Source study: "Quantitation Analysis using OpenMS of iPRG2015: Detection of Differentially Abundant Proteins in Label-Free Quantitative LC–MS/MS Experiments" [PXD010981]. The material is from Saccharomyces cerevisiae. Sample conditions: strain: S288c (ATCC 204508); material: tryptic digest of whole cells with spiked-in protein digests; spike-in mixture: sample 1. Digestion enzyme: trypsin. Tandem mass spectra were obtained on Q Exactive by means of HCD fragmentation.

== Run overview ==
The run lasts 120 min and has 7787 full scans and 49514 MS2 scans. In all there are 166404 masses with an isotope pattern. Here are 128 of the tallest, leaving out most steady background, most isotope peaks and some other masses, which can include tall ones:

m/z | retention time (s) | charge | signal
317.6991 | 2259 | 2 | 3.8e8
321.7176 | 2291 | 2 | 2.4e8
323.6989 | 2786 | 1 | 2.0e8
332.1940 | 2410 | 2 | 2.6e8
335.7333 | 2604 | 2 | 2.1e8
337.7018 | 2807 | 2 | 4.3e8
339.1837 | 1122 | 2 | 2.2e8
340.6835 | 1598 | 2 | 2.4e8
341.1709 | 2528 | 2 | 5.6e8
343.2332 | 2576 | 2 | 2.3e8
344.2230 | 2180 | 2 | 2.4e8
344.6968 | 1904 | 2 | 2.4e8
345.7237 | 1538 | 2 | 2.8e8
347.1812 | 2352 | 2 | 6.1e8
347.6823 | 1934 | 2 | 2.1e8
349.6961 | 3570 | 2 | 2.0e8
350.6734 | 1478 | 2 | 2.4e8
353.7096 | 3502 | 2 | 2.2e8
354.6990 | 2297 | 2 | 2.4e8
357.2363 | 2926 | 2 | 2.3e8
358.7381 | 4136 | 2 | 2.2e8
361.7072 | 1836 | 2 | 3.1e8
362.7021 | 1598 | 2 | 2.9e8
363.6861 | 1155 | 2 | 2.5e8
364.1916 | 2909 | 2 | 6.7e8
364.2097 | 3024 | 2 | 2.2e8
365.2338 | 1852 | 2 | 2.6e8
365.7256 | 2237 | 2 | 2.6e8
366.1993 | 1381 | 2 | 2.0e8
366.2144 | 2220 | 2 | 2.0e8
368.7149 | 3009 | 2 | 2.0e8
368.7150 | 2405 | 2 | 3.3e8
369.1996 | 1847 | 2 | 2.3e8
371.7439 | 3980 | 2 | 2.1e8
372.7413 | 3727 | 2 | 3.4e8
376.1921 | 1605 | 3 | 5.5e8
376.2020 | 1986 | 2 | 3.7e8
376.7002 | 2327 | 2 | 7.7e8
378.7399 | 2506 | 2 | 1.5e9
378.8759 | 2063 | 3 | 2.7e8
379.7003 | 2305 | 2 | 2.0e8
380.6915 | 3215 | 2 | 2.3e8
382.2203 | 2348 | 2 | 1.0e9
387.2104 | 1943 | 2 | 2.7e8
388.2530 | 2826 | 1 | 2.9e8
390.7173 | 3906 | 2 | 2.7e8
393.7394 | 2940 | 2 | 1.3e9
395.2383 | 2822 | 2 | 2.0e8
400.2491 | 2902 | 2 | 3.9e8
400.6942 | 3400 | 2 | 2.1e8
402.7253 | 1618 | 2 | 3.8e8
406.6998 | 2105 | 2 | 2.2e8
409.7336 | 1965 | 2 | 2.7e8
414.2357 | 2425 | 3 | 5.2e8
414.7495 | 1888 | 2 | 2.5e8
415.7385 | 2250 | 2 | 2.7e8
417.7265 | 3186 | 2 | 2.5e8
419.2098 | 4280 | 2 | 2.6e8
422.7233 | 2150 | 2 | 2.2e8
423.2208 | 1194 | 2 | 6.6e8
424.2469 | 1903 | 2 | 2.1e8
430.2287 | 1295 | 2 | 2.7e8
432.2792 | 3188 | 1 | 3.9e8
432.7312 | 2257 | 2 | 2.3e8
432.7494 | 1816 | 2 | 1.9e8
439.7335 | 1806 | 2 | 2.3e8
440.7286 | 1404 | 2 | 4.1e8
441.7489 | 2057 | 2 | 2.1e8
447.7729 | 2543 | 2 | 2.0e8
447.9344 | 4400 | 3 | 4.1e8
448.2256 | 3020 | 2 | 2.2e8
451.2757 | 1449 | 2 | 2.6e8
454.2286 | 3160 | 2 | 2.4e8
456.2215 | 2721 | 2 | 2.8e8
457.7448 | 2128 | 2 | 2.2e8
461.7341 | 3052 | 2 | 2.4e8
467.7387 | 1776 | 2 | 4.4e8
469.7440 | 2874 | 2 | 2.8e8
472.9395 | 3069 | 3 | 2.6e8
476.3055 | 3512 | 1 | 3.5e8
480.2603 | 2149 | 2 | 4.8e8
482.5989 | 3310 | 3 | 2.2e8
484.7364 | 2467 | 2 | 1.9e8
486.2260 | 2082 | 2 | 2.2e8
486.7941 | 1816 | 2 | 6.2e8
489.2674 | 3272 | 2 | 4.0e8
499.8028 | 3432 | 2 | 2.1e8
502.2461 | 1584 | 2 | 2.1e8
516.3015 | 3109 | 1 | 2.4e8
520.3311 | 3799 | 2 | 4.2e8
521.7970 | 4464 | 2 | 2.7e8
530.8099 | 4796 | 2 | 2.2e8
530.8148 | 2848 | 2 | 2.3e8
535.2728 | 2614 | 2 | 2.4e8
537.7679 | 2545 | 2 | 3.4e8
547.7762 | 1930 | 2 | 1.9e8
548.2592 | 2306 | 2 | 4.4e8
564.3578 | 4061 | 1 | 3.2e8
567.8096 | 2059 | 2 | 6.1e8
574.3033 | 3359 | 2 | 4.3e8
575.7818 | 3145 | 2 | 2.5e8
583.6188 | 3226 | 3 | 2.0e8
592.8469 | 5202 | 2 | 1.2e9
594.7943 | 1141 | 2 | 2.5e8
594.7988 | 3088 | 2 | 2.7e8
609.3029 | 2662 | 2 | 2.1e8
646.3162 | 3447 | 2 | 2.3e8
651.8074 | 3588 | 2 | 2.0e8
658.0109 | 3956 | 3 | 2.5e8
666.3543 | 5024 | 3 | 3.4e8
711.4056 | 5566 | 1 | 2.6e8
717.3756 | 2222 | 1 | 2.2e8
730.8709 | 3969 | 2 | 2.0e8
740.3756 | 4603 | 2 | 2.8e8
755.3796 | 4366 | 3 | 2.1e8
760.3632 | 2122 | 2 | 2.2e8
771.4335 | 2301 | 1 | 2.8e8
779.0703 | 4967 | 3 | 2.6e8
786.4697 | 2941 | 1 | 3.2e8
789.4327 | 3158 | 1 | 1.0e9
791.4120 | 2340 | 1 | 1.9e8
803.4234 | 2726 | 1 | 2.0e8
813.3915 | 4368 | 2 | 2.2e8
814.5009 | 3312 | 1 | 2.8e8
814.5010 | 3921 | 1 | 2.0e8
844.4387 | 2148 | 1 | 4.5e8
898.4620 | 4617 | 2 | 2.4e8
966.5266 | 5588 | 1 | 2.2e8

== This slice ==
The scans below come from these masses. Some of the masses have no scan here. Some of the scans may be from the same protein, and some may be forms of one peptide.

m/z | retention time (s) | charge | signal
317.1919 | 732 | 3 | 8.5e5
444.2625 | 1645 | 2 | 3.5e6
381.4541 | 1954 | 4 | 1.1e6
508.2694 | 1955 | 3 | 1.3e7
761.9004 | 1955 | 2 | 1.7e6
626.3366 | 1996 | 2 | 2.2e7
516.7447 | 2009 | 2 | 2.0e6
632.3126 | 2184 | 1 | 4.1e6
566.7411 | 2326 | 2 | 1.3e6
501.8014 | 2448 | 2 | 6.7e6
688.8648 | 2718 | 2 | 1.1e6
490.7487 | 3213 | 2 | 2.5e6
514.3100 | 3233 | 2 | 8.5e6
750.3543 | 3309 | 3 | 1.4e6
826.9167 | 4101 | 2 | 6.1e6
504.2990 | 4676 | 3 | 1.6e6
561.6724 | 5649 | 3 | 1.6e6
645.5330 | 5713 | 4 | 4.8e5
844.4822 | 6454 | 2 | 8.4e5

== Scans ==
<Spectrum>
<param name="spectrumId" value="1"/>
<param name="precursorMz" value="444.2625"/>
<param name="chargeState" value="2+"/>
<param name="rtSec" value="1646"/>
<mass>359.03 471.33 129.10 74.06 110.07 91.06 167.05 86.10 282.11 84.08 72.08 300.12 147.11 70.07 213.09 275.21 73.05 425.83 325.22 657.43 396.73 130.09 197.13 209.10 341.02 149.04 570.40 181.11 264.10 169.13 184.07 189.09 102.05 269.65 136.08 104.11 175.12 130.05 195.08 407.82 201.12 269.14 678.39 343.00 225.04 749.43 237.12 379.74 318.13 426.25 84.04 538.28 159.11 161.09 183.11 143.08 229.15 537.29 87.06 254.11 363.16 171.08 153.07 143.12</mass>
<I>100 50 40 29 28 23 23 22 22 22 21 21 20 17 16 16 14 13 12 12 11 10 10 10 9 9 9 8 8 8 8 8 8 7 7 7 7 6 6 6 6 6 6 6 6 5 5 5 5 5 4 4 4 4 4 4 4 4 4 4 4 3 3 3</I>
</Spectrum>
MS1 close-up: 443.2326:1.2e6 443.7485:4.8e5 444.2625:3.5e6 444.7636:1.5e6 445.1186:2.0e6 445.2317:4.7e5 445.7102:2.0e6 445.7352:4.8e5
Assignments: 147.11: y1 +K, 275.21: y2 +K, 471.33: y4 +PV, 570.40: y5 +V, 657.43: y6 +S, 379.74: y7++ +T, 130.05: b1 +[+42.0106]-S, 318.13: b3 +TS, 129.10: y1-H2O, 130.09: y1-NH3, 213.09: b2-H2O, 300.12: b3-H2O, 102.05: a1, 325.22: internal-PVK, 70.07: Imm-P, 72.08: Imm-V, 74.06: Imm-T, 84.08: Imm-K-NH3
Hits:
- [+42.0106]-STSVPVKK, probability 99%
Source protein: ADP-ribosylation factor GTPase-activating protein effector protein 2 (AGE2, P40529)

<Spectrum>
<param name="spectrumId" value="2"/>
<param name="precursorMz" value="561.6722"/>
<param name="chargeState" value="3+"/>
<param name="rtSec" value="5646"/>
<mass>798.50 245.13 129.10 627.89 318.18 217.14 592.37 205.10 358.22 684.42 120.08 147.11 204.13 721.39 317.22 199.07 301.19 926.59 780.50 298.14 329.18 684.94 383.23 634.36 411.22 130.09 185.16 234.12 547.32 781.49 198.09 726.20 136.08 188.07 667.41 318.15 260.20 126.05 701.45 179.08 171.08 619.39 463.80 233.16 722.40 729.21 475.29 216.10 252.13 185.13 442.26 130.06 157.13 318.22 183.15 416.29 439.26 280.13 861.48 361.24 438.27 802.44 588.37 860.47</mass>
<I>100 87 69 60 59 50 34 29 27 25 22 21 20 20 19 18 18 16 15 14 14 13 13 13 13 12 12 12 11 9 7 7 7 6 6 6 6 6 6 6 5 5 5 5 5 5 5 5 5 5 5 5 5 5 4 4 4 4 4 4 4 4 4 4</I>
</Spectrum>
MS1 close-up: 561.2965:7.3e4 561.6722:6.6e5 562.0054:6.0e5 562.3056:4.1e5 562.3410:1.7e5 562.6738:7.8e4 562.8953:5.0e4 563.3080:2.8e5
Assignments: 147.11: y1 +K, 260.20: y2 +L, 361.24: y3 +T, 475.29: y4 +N, 588.37: y5 +L, 701.45: y6 +L, 798.50: y7 +P, 926.59: y8 +K, 463.80: y8++, 592.37: y11++ +SGL, 627.89: y12++ +A, 684.42: y13++ +I, 129.10: y1-H2O, 130.09: y1-NH3, 780.50: y7-H2O, 781.49: y7-NH3, 619.39: y12-NH3++, 199.07: b2-H2O, 298.14: b3-H2O, 411.22: b4-H2O, 198.09: internal-ASG-H2O, 216.10: internal-ASG, 329.18: internal-LNT, 438.27: internal-PLLN, 442.26: internal-LLNT
Hits:
- ESVIASGLKPLLNTLK, probability 99%
Source protein: Intracellular protein transport protein USO1 (USO1, P25386)

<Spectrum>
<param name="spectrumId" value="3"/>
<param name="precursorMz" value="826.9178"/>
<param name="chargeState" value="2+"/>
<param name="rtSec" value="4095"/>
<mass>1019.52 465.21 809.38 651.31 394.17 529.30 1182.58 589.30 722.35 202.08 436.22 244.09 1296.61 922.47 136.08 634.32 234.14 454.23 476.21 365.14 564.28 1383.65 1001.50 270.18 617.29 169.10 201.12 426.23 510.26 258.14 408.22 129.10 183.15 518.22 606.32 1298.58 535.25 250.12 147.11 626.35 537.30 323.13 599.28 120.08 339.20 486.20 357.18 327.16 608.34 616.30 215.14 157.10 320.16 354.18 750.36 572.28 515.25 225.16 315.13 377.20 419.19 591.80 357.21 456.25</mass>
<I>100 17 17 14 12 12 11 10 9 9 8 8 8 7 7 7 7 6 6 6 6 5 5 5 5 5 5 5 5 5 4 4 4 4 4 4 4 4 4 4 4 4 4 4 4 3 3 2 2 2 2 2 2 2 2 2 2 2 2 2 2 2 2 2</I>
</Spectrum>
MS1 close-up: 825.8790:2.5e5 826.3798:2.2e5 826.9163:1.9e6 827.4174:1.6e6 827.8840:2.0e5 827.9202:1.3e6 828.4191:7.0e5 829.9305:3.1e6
Assignments: 147.11: y1 +K, 234.14: y2 +S, 394.17: y3 +C[+57.0215], 465.21: y4 +A, 564.28: y5 +V, 651.31: y6 +S, 722.35: y7 +A, 809.38: y8 +S, 922.47: y9 +L, 1019.52: y10 +P, 510.26: y10++, 1182.58: y11 +Y, 1383.65: y13 +SN, 157.10: b2 +VG, 270.18: b3 +L, 357.21: b4 +S, 634.32: b6 +NY, 1001.50: y10-H2O, 339.20: b4-H2O, 454.23: b5-NH3, 616.30: b6-H2O, 617.29: b6-NH3, 129.10: a2, 201.12: internal-LS, 202.08: internal-SN, 258.14: internal-GLS, 365.14: internal-SNY, 456.25: internal-PLSAS, 136.08: Imm-Y
Hits:
- VGLSNYPLSASVAC[+57.0215]SK, probability 99%
Source protein: Ribosomal RNA small subunit methyltransferase NEP1 (EMG1, Q06287)

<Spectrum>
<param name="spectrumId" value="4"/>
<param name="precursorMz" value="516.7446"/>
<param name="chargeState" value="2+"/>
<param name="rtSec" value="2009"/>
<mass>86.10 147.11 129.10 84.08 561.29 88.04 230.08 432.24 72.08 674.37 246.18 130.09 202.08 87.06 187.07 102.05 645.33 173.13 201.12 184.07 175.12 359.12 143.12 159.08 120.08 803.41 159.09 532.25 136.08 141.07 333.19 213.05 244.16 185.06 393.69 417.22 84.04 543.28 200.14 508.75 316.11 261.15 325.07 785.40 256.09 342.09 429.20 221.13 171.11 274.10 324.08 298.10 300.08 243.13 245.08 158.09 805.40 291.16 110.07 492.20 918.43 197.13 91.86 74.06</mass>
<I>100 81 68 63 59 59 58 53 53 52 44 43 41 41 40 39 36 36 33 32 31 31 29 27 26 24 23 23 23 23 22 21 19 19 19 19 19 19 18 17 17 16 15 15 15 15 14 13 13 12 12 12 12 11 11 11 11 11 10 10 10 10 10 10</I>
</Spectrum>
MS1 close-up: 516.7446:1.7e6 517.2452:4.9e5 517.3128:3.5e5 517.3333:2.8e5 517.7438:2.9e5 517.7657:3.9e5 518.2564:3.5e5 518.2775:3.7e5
Assignments: 147.11: y1 +K, 246.18: y2 +V, 432.24: y4 +GE, 561.29: y5 +E, 674.37: y6 +L, 803.41: y7 +E, 230.08: b2 +ND, 359.12: b3 +E, 129.10: y1-H2O, 130.09: y1-NH3, 543.28: y5-H2O, 785.40: y7-H2O, 393.69: y7-NH3++, 213.05: b2-NH3, 342.09: b3-NH3, 87.06: a1, 202.08: a2, 243.13: internal-EL, 245.08: internal-DE, 298.10: internal-EGE-H2O, 316.11: internal-EGE, 429.20: internal-ELEG, 72.08: Imm-V, 84.04: Imm-E-H2O, 84.08: Imm-K-NH3, 86.10: Imm-L/I, 88.04: Imm-D, 102.05: Imm-E
Hits:
- NDELEGEVK, probability 99%
Source protein: Intracellular protein transport protein USO1 (USO1, P25386)
Looks chimeric with: GESLIDNQR/2 at m/z 516.26, with 175.12: y1, 187.07: b2, 274.10: b3, 417.22: y3, 532.25: y4, 645.33: y5

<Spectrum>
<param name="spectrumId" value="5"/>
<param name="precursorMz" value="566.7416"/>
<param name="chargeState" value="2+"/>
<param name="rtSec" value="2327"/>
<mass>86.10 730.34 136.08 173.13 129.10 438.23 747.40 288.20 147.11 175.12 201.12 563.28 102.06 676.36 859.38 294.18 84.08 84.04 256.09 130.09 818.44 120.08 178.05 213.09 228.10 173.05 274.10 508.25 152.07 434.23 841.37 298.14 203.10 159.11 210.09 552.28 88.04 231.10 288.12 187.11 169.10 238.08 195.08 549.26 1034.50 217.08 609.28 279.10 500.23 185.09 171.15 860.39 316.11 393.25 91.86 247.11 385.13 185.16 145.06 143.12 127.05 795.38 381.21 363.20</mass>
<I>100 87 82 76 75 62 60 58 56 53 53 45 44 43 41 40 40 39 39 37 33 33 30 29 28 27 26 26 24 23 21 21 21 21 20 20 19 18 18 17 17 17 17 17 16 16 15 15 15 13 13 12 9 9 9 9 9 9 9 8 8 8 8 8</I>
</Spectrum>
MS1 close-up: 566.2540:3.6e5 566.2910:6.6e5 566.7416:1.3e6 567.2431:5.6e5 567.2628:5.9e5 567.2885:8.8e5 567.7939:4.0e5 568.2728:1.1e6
Assignments: 147.11: y1 +K, 294.18: y2 +F, 381.21: y3 +S, 438.23: y4 +G, 730.34: y6 +YE, 859.38: y7 +E, 173.05: b2 +DG, 274.10: b3 +T, 129.10: y1-H2O, 130.09: y1-NH3, 363.20: y3-H2O, 549.26: y5-H2O, 841.37: y7-H2O, 500.23: y9-H2O++, 256.09: b3-H2O, 385.13: b4-H2O, 88.04: a1, 145.06: a2, 288.12: internal-GTE, 84.04: Imm-E-H2O, 84.08: Imm-K-NH3, 102.06: Imm-E, 120.08: Imm-F, 136.08: Imm-Y
Hits:
- DGTEYEGSFK, probability 99%
Source protein: Intracellular protein transport protein USO1 (USO1, P25386)

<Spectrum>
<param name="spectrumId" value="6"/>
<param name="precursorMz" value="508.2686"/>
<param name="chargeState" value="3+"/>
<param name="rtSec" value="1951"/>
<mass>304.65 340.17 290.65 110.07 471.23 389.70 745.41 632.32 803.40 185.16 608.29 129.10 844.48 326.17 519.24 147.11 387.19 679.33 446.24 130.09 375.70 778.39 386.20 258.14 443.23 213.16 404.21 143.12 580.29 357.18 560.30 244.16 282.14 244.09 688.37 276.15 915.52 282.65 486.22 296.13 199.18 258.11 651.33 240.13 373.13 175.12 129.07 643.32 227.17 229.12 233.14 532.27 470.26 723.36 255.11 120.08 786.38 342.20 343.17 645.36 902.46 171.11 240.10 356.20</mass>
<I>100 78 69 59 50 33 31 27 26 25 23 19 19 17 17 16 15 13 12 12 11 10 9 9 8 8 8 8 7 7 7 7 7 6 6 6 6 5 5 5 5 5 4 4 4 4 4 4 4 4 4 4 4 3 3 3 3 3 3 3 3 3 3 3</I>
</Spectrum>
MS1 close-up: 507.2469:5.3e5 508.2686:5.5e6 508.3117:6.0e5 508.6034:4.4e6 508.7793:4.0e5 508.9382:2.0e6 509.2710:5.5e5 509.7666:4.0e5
Assignments: 147.11: y1 +K, 276.15: y2 +E, 404.21: y3 +Q, 519.24: y4 +D, 632.32: y5 +L, 745.41: y6 +I, 844.48: y7 +V, 915.52: y8 +A, 343.17: b3 +DRA, 471.23: b4 +Q, 608.29: b5 +H, 304.65: b5++, 679.33: b6 +A, 340.17: b6++, 778.39: b7 +V, 389.70: b7++, 446.24: b8++ +I, 560.30: b10++ +LD, 129.10: y1-H2O, 130.09: y1-NH3, 258.14: y2-H2O, 386.20: y3-H2O, 387.19: y3-NH3, 255.11: b2-NH3, 296.13: b5-NH3++, 443.23: a4, 580.29: a5, 651.33: a6, 143.12: internal-AV-CO, 171.11: internal-AV, 185.16: internal-VI-CO, 199.18: internal-IL-CO, 213.16: internal-VI, 227.17: internal-IL, 229.12: internal-LD, 240.10: internal-QE-H2O, 244.09: internal-DQ, 258.11: internal-QE, 342.20: internal-ILD, 356.20: internal-RAQ, 357.18: internal-LDQ, 373.13: internal-DQE, 470.26: internal-ILDQ, 486.22: internal-LDQE, 110.07: Imm-H
Hits:
- DRAQHAVILDQEK, probability 99%
Source protein: Small ribosomal subunit protein eS25A (RPS25A, Q3E792) (or a close relative)

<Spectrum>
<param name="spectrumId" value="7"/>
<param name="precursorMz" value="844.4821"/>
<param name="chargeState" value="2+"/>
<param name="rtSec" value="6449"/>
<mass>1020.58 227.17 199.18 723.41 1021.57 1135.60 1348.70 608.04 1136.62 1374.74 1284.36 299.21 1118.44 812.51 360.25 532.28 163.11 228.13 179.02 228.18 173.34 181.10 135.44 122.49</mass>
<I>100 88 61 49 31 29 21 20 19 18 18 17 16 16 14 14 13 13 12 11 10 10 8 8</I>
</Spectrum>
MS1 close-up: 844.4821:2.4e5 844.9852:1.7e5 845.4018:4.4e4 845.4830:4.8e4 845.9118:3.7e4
Assignments: 723.41: y7, 1020.58: y10 +PSL, 1135.60: y11 +D, 1348.70: y14 +GGV, 227.17: b2 +LL, 299.21: y3-H2O, 199.18: a2
Hits:
- LLLGGVDPSLFTGTLGK, probability 90%
Source protein: Aspartic proteinase yapsin-7 (YPS7, Q06325)

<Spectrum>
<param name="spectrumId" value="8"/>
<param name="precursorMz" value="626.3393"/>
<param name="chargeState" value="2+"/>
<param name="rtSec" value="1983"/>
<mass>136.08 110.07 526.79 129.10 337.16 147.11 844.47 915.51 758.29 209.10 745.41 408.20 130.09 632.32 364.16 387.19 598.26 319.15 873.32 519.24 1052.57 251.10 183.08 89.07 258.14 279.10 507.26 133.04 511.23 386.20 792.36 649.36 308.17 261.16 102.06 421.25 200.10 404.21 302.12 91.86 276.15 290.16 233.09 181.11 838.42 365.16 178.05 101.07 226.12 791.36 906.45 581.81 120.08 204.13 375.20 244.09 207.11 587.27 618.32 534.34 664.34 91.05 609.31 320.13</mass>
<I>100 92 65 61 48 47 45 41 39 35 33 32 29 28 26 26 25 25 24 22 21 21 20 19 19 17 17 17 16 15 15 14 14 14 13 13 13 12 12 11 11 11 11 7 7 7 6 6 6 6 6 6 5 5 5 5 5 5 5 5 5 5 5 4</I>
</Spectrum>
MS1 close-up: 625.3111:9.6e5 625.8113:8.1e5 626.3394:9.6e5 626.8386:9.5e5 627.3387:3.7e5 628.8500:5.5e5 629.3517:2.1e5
Compared with scan 6, the neutral mass is about 271.12 Da lighter. Shared peaks include that scan's y1, y2, y3, y4, y5, y6, y7 and y8. Shifted by that mass: that scan's b4 to 200.10 (b2 here), b5 to 337.16 (b3 here), b6 to 408.20 (b4 here), b7 to 507.26 (b5 here).
Assignments: 147.11: y1 +K, 276.15: y2 +E, 404.21: y3 +Q, 519.24: y4 +D, 632.32: y5 +L, 745.41: y6 +I, 844.47: y7 +V, 915.51: y8 +A, 1052.57: y9 +H, 526.79: y9++, 200.10: b2 +AQ, 337.16: b3 +H, 408.20: b4 +A, 507.26: b5 +V, 129.10: y1-H2O, 130.09: y1-NH3, 258.14: y2-H2O, 386.20: y3-H2O, 387.19: y3-NH3, 581.81: y10-H2O++, 183.08: b2-NH3, 319.15: b3-H2O, 320.13: b3-NH3, 181.11: internal-HA-CO, 209.10: internal-HA, 244.09: internal-DQ, 308.17: internal-HAV, 421.25: internal-HAVI, 101.07: Imm-Q, 102.06: Imm-E, 110.07: Imm-H
Hits:
- AQHAVILDQEK, probability 99%
Source protein: Small ribosomal subunit protein eS25A (RPS25A, Q3E792) (or a close relative)

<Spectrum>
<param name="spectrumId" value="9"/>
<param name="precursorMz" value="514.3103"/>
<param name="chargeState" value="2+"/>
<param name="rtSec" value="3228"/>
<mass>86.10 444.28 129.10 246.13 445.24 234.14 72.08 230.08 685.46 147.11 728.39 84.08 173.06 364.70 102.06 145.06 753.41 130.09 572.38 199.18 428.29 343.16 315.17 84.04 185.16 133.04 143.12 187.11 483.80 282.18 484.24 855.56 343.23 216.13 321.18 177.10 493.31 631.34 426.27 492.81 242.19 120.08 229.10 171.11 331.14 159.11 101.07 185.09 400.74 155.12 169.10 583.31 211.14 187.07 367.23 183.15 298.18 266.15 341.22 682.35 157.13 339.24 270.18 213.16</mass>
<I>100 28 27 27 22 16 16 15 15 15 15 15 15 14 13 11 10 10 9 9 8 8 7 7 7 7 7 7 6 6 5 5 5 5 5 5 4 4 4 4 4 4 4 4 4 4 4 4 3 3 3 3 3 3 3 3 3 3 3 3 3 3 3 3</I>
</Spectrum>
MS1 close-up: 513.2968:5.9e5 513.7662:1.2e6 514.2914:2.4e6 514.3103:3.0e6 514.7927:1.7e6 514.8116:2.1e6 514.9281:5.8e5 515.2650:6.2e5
Assignments: 147.11: y1 +K, 234.14: y2 +S, 444.28: y4 +PI, 572.38: y5 +K, 685.46: y6 +I, 855.56: y8 +GI, 428.29: y8++, 173.06: b1 +[+43.0058]-E, 230.08: b2 +G, 343.16: b3 +I, 129.10: y1-H2O, 130.09: y1-NH3, 216.13: y2-H2O, 426.27: y4-H2O, 145.06: a1, 315.17: a3, 143.12: internal-GI-CO, 171.11: internal-GI, 183.15: internal-PI-CO, 211.14: internal-PI, 242.19: internal-IK, 298.18: internal-PIS, 339.24: internal-IKP, 84.04: Imm-E-H2O, 84.08: Imm-K-NH3, 86.10: Imm-L/I, 102.06: Imm-E
Hits:
- [+43.0058]-EGIIKPISK, probability 90%
Source protein: Small ribosomal subunit protein eS25A (RPS25A, Q3E792) (or a close relative)

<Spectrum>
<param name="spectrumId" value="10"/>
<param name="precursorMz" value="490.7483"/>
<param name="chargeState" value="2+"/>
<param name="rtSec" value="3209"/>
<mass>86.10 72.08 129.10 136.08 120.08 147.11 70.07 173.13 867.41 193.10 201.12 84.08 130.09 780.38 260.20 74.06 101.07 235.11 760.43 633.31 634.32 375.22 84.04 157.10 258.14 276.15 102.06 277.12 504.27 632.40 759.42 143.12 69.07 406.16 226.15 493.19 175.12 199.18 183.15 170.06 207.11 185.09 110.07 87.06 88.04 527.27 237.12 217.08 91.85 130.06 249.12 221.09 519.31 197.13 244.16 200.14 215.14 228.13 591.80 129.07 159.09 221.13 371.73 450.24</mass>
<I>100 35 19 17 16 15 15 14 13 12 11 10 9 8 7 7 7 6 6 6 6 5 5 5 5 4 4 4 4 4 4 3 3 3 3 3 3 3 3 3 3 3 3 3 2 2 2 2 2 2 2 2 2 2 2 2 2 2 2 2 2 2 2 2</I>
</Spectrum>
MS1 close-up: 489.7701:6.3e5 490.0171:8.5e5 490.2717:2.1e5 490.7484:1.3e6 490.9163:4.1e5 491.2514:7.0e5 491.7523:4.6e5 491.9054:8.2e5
Assignments: 147.11: y1 +K, 276.15: y2 +E, 375.22: y3 +V, 504.27: y4 +E, 633.31: y5 +E, 780.38: y6 +F, 867.41: y7 +S, 201.12: b2 +IS, 129.10: y1-H2O, 130.09: y1-NH3, 258.14: y2-H2O, 173.13: a2, 207.11: internal-SF-CO, 235.11: internal-SF, 249.12: internal-FE-CO, 277.12: internal-FE, 406.16: internal-FEE, 493.19: internal-SFEE, 72.08: Imm-V, 84.04: Imm-E-H2O, 84.08: Imm-K-NH3, 86.10: Imm-L/I, 102.06: Imm-E, 120.08: Imm-F
Hits:
- ISFEEVEK, probability 99%
Source protein: Intracellular protein transport protein USO1 (USO1, P25386)

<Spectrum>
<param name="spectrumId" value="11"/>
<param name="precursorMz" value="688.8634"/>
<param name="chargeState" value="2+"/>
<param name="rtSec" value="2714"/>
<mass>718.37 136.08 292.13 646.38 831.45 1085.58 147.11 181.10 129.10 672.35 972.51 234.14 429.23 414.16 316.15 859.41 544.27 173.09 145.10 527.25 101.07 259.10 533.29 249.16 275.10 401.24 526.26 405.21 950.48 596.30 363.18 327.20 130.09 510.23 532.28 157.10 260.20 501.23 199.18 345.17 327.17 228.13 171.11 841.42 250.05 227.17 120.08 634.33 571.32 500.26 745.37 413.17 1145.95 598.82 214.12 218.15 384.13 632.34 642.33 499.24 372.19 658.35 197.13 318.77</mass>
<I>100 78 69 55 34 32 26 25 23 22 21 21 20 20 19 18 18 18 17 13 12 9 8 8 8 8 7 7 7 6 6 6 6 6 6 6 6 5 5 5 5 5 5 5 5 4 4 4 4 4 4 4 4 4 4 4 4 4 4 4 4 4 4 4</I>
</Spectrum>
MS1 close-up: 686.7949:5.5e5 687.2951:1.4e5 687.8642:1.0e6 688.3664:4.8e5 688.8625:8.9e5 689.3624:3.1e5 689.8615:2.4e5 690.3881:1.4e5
Assignments: 147.11: y1 +K, 260.20: y2 +L, 571.32: y5 +HSS, 658.35: y6 +S, 859.41: y8 +NS, 972.51: y9 +L, 1085.58: y10 +I, 292.13: b2 +YQ, 405.21: b3 +I, 632.34: b5 +LN, 129.10: y1-H2O, 130.09: y1-NH3, 841.42: y8-H2O, 598.82: y11-NH3++, 275.10: b2-NH3, 101.07: Imm-Q, 136.08: Imm-Y
Hits:
- YQILNSSHSSLK, probability 99%
Source protein: Intracellular protein transport protein USO1 (USO1, P25386)

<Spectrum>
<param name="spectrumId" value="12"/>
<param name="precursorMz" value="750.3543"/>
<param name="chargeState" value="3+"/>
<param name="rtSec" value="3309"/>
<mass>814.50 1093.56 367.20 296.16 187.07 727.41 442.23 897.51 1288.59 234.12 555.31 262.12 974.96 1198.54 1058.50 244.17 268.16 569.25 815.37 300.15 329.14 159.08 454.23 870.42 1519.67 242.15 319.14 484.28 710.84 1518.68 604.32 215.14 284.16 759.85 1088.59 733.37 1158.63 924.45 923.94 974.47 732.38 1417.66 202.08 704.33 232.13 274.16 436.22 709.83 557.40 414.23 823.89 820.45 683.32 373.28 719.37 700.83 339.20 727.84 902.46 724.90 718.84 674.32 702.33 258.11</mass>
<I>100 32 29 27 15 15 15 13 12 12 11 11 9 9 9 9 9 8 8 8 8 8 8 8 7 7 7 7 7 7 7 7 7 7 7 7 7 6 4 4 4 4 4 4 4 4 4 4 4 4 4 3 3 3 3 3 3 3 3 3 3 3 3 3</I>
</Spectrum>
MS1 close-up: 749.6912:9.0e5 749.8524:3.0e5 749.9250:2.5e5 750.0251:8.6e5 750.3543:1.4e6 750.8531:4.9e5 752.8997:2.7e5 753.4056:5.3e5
Assignments: 604.32: y5, 733.37: y6 +E, 367.20: y6++, 870.42: y7 +H, 1058.50: y9 +ST, 1288.59: y11 +TE, 1417.66: y12 +E, 1518.68: y13 +T, 759.85: y13++, 823.89: y14++ +Q, 923.94: y16++ +SL, 974.47: y17++ +T, 187.07: b2 +GE, 300.15: b3 +I, 815.37: y14-NH3++, 159.08: a2, 974.96: y17++ 13C
Hits:
- GEITSLQTETESTHENLTEK with an M+2 precursor, probability 80%
- GEITSLQ[+0.9840]TETESTHENLTEK with an M+1 precursor, probability 10%
Source protein: Intracellular protein transport protein USO1 (USO1, P25386)

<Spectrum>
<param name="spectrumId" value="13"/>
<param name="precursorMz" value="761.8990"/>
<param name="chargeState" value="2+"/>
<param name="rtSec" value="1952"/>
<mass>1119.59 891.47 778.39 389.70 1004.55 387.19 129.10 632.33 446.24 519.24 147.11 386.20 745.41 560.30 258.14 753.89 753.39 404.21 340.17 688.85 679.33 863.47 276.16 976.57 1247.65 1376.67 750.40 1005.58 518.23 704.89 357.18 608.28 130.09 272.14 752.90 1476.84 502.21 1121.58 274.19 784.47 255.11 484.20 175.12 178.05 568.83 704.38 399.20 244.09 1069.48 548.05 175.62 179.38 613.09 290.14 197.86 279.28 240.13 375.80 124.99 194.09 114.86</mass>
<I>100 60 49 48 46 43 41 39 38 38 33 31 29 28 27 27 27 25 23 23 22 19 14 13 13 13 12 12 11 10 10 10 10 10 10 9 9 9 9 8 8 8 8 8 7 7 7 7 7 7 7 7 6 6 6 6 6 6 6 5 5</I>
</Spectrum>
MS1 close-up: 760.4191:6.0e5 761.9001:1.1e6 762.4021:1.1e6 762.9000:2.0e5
Same neutral mass as scan 6, in a different charge state and at about the same time. Shared peaks include that scan's b8++, b10++, y1, y2, y3, y4, y5 and y6.
Assignments: 147.11: y1 +K, 276.16: y2 +E, 404.21: y3 +Q, 519.24: y4 +D, 632.33: y5 +L, 745.41: y6 +I, 704.38: y12++, 272.14: b2 +DR, 608.28: b5 +AQH, 679.33: b6 +A, 340.17: b6++, 778.39: b7 +V, 389.70: b7++, 891.47: b8 +I, 446.24: b8++, 1004.55: b9 +L, 1119.59: b10 +D, 560.30: b10++, 1247.65: b11 +Q, 1376.67: b12 +E, 688.85: b12++, 129.10: y1-H2O, 130.09: y1-NH3, 258.14: y2-H2O, 386.20: y3-H2O, 387.19: y3-NH3, 502.21: y4-NH3, 255.11: b2-NH3, 750.40: a7, 976.57: a9, 752.90: parent-H2O++, 753.39: parent-NH3++, 244.09: internal-DQ, 357.18: internal-LDQ, 704.89: y12++ 13C, 753.89: parent-NH3++ 13C
Hits:
- DRAQHAVILDQEK, probability 99%
Source protein: Small ribosomal subunit protein eS25A (RPS25A, Q3E792) (or a close relative)

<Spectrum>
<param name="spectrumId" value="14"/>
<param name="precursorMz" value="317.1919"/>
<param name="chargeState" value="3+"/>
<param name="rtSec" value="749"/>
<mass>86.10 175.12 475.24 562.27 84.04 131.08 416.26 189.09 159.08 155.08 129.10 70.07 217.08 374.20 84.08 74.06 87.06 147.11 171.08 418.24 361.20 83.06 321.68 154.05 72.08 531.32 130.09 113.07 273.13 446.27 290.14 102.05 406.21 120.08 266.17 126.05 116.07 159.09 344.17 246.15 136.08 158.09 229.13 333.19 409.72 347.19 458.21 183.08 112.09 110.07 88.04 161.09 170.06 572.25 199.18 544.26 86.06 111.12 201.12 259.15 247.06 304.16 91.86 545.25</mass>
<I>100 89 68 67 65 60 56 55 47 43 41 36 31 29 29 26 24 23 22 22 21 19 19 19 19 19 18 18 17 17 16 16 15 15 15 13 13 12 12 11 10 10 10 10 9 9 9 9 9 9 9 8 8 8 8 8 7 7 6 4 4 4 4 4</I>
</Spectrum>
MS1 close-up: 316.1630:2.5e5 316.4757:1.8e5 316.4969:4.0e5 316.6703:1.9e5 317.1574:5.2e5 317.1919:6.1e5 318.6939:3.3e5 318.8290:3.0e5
Assignments: no assignments
Hits: no confident match

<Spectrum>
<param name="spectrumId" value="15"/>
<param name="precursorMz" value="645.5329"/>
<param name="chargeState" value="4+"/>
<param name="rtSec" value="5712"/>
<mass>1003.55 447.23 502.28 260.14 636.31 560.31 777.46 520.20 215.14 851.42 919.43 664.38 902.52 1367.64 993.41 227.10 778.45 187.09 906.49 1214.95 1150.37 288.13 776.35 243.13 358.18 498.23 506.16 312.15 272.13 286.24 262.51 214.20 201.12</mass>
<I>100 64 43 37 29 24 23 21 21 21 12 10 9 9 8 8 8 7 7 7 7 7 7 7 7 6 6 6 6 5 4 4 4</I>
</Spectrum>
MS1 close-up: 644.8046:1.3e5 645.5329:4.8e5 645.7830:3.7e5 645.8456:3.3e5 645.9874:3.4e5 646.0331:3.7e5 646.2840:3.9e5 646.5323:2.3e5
Assignments: no assignments
Hits: unassigned

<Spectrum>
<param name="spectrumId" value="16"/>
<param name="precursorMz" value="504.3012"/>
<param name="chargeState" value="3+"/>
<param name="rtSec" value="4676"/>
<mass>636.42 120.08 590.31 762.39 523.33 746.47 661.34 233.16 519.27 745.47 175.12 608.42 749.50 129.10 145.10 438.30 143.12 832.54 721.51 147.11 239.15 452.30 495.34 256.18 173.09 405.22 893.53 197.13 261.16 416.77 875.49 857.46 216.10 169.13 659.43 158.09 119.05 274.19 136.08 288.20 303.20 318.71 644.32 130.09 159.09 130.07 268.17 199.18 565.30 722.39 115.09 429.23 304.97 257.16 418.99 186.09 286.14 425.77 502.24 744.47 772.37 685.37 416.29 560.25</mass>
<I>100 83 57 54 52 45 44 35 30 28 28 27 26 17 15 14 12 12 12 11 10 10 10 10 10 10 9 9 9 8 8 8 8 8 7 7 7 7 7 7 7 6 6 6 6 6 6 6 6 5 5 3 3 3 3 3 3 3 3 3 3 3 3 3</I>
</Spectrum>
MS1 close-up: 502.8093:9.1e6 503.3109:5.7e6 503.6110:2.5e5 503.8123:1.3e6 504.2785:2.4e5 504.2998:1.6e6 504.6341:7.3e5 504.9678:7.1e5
Assignments: 175.12: y1 +R, 274.19: y2 +V, 405.22: y3 +M, 519.27: y4 +N, 590.31: y5 +A, 661.34: y6 +A, 762.39: y7 +T, 256.18: b2 +VR, 452.30: b4 +PV, 523.33: b5 +A, 636.42: b6 +L, 318.71: b6++, 749.50: b7 +L, 425.77: b8++ +T, 158.09: y1-NH3, 257.16: y2-NH3, 502.24: y4-NH3, 644.32: y6-NH3, 857.46: y8-H2O, 429.23: y8-H2O++, 239.15: b2-NH3, 120.08: b2-NH3++, 832.54: b8-H2O, 416.77: b8-H2O++, 495.34: a5, 608.42: a6, 721.51: a7, 145.10: internal-TA-CO, 169.13: internal-PV-CO, 173.09: internal-TA, 186.09: internal-AN, 197.13: internal-PV, 268.17: internal-PVA
Hits:
- VRPVALLTAANMVR, probability 99%
Source protein: Intracellular protein transport protein USO1 (USO1, P25386)

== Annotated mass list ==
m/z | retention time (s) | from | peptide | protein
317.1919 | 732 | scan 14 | not assigned | -
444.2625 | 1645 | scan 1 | [+42.0106]-STSVPVKK | AGE2
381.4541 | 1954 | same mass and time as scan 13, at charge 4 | DRAQHAVILDQEK | RPS25A (or a close relative)
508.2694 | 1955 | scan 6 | DRAQHAVILDQEK | RPS25A (or a close relative)
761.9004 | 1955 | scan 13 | DRAQHAVILDQEK | RPS25A (or a close relative)
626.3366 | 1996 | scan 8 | AQHAVILDQEK | RPS25A (or a close relative)
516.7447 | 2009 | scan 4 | NDELEGEVK | USO1
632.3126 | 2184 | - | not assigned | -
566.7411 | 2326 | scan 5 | DGTEYEGSFK | USO1
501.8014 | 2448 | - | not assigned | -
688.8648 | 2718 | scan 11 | YQILNSSHSSLK | USO1
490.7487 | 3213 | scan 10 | ISFEEVEK | USO1
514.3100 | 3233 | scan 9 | [+43.0058]-EGIIKPISK | RPS25A (or a close relative)
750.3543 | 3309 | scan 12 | GEITSLQTETESTHENLTEK with an M+2 precursor (uncertain) | USO1
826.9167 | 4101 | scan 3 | VGLSNYPLSASVAC[+57.0215]SK | EMG1
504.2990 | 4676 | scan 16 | VRPVALLTAANMVR | USO1
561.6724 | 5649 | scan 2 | ESVIASGLKPLLNTLK | USO1
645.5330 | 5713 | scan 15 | not assigned | -
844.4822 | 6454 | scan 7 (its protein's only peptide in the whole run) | LLLGGVDPSLFTGTLGK | YPS7 (rests on one peptide)

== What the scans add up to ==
- Scans 2, 4, 5, 10, 11, 12 and 16: 7 peptides of Intracellular protein transport protein USO1 (USO1, P25386). These scans cover residues 52-67, 349-362, 482-491, 727-734, 744-763, 778-789 and 1200-1208 of its 1790 residues.
- Scans 6, 8, 9 and 13: 3 peptides of Small ribosomal subunit protein eS25A (RPS25A, Q3E792). These scans cover residues 34-46 and 86-94 of its 108 residues. Each could also come from a close relative.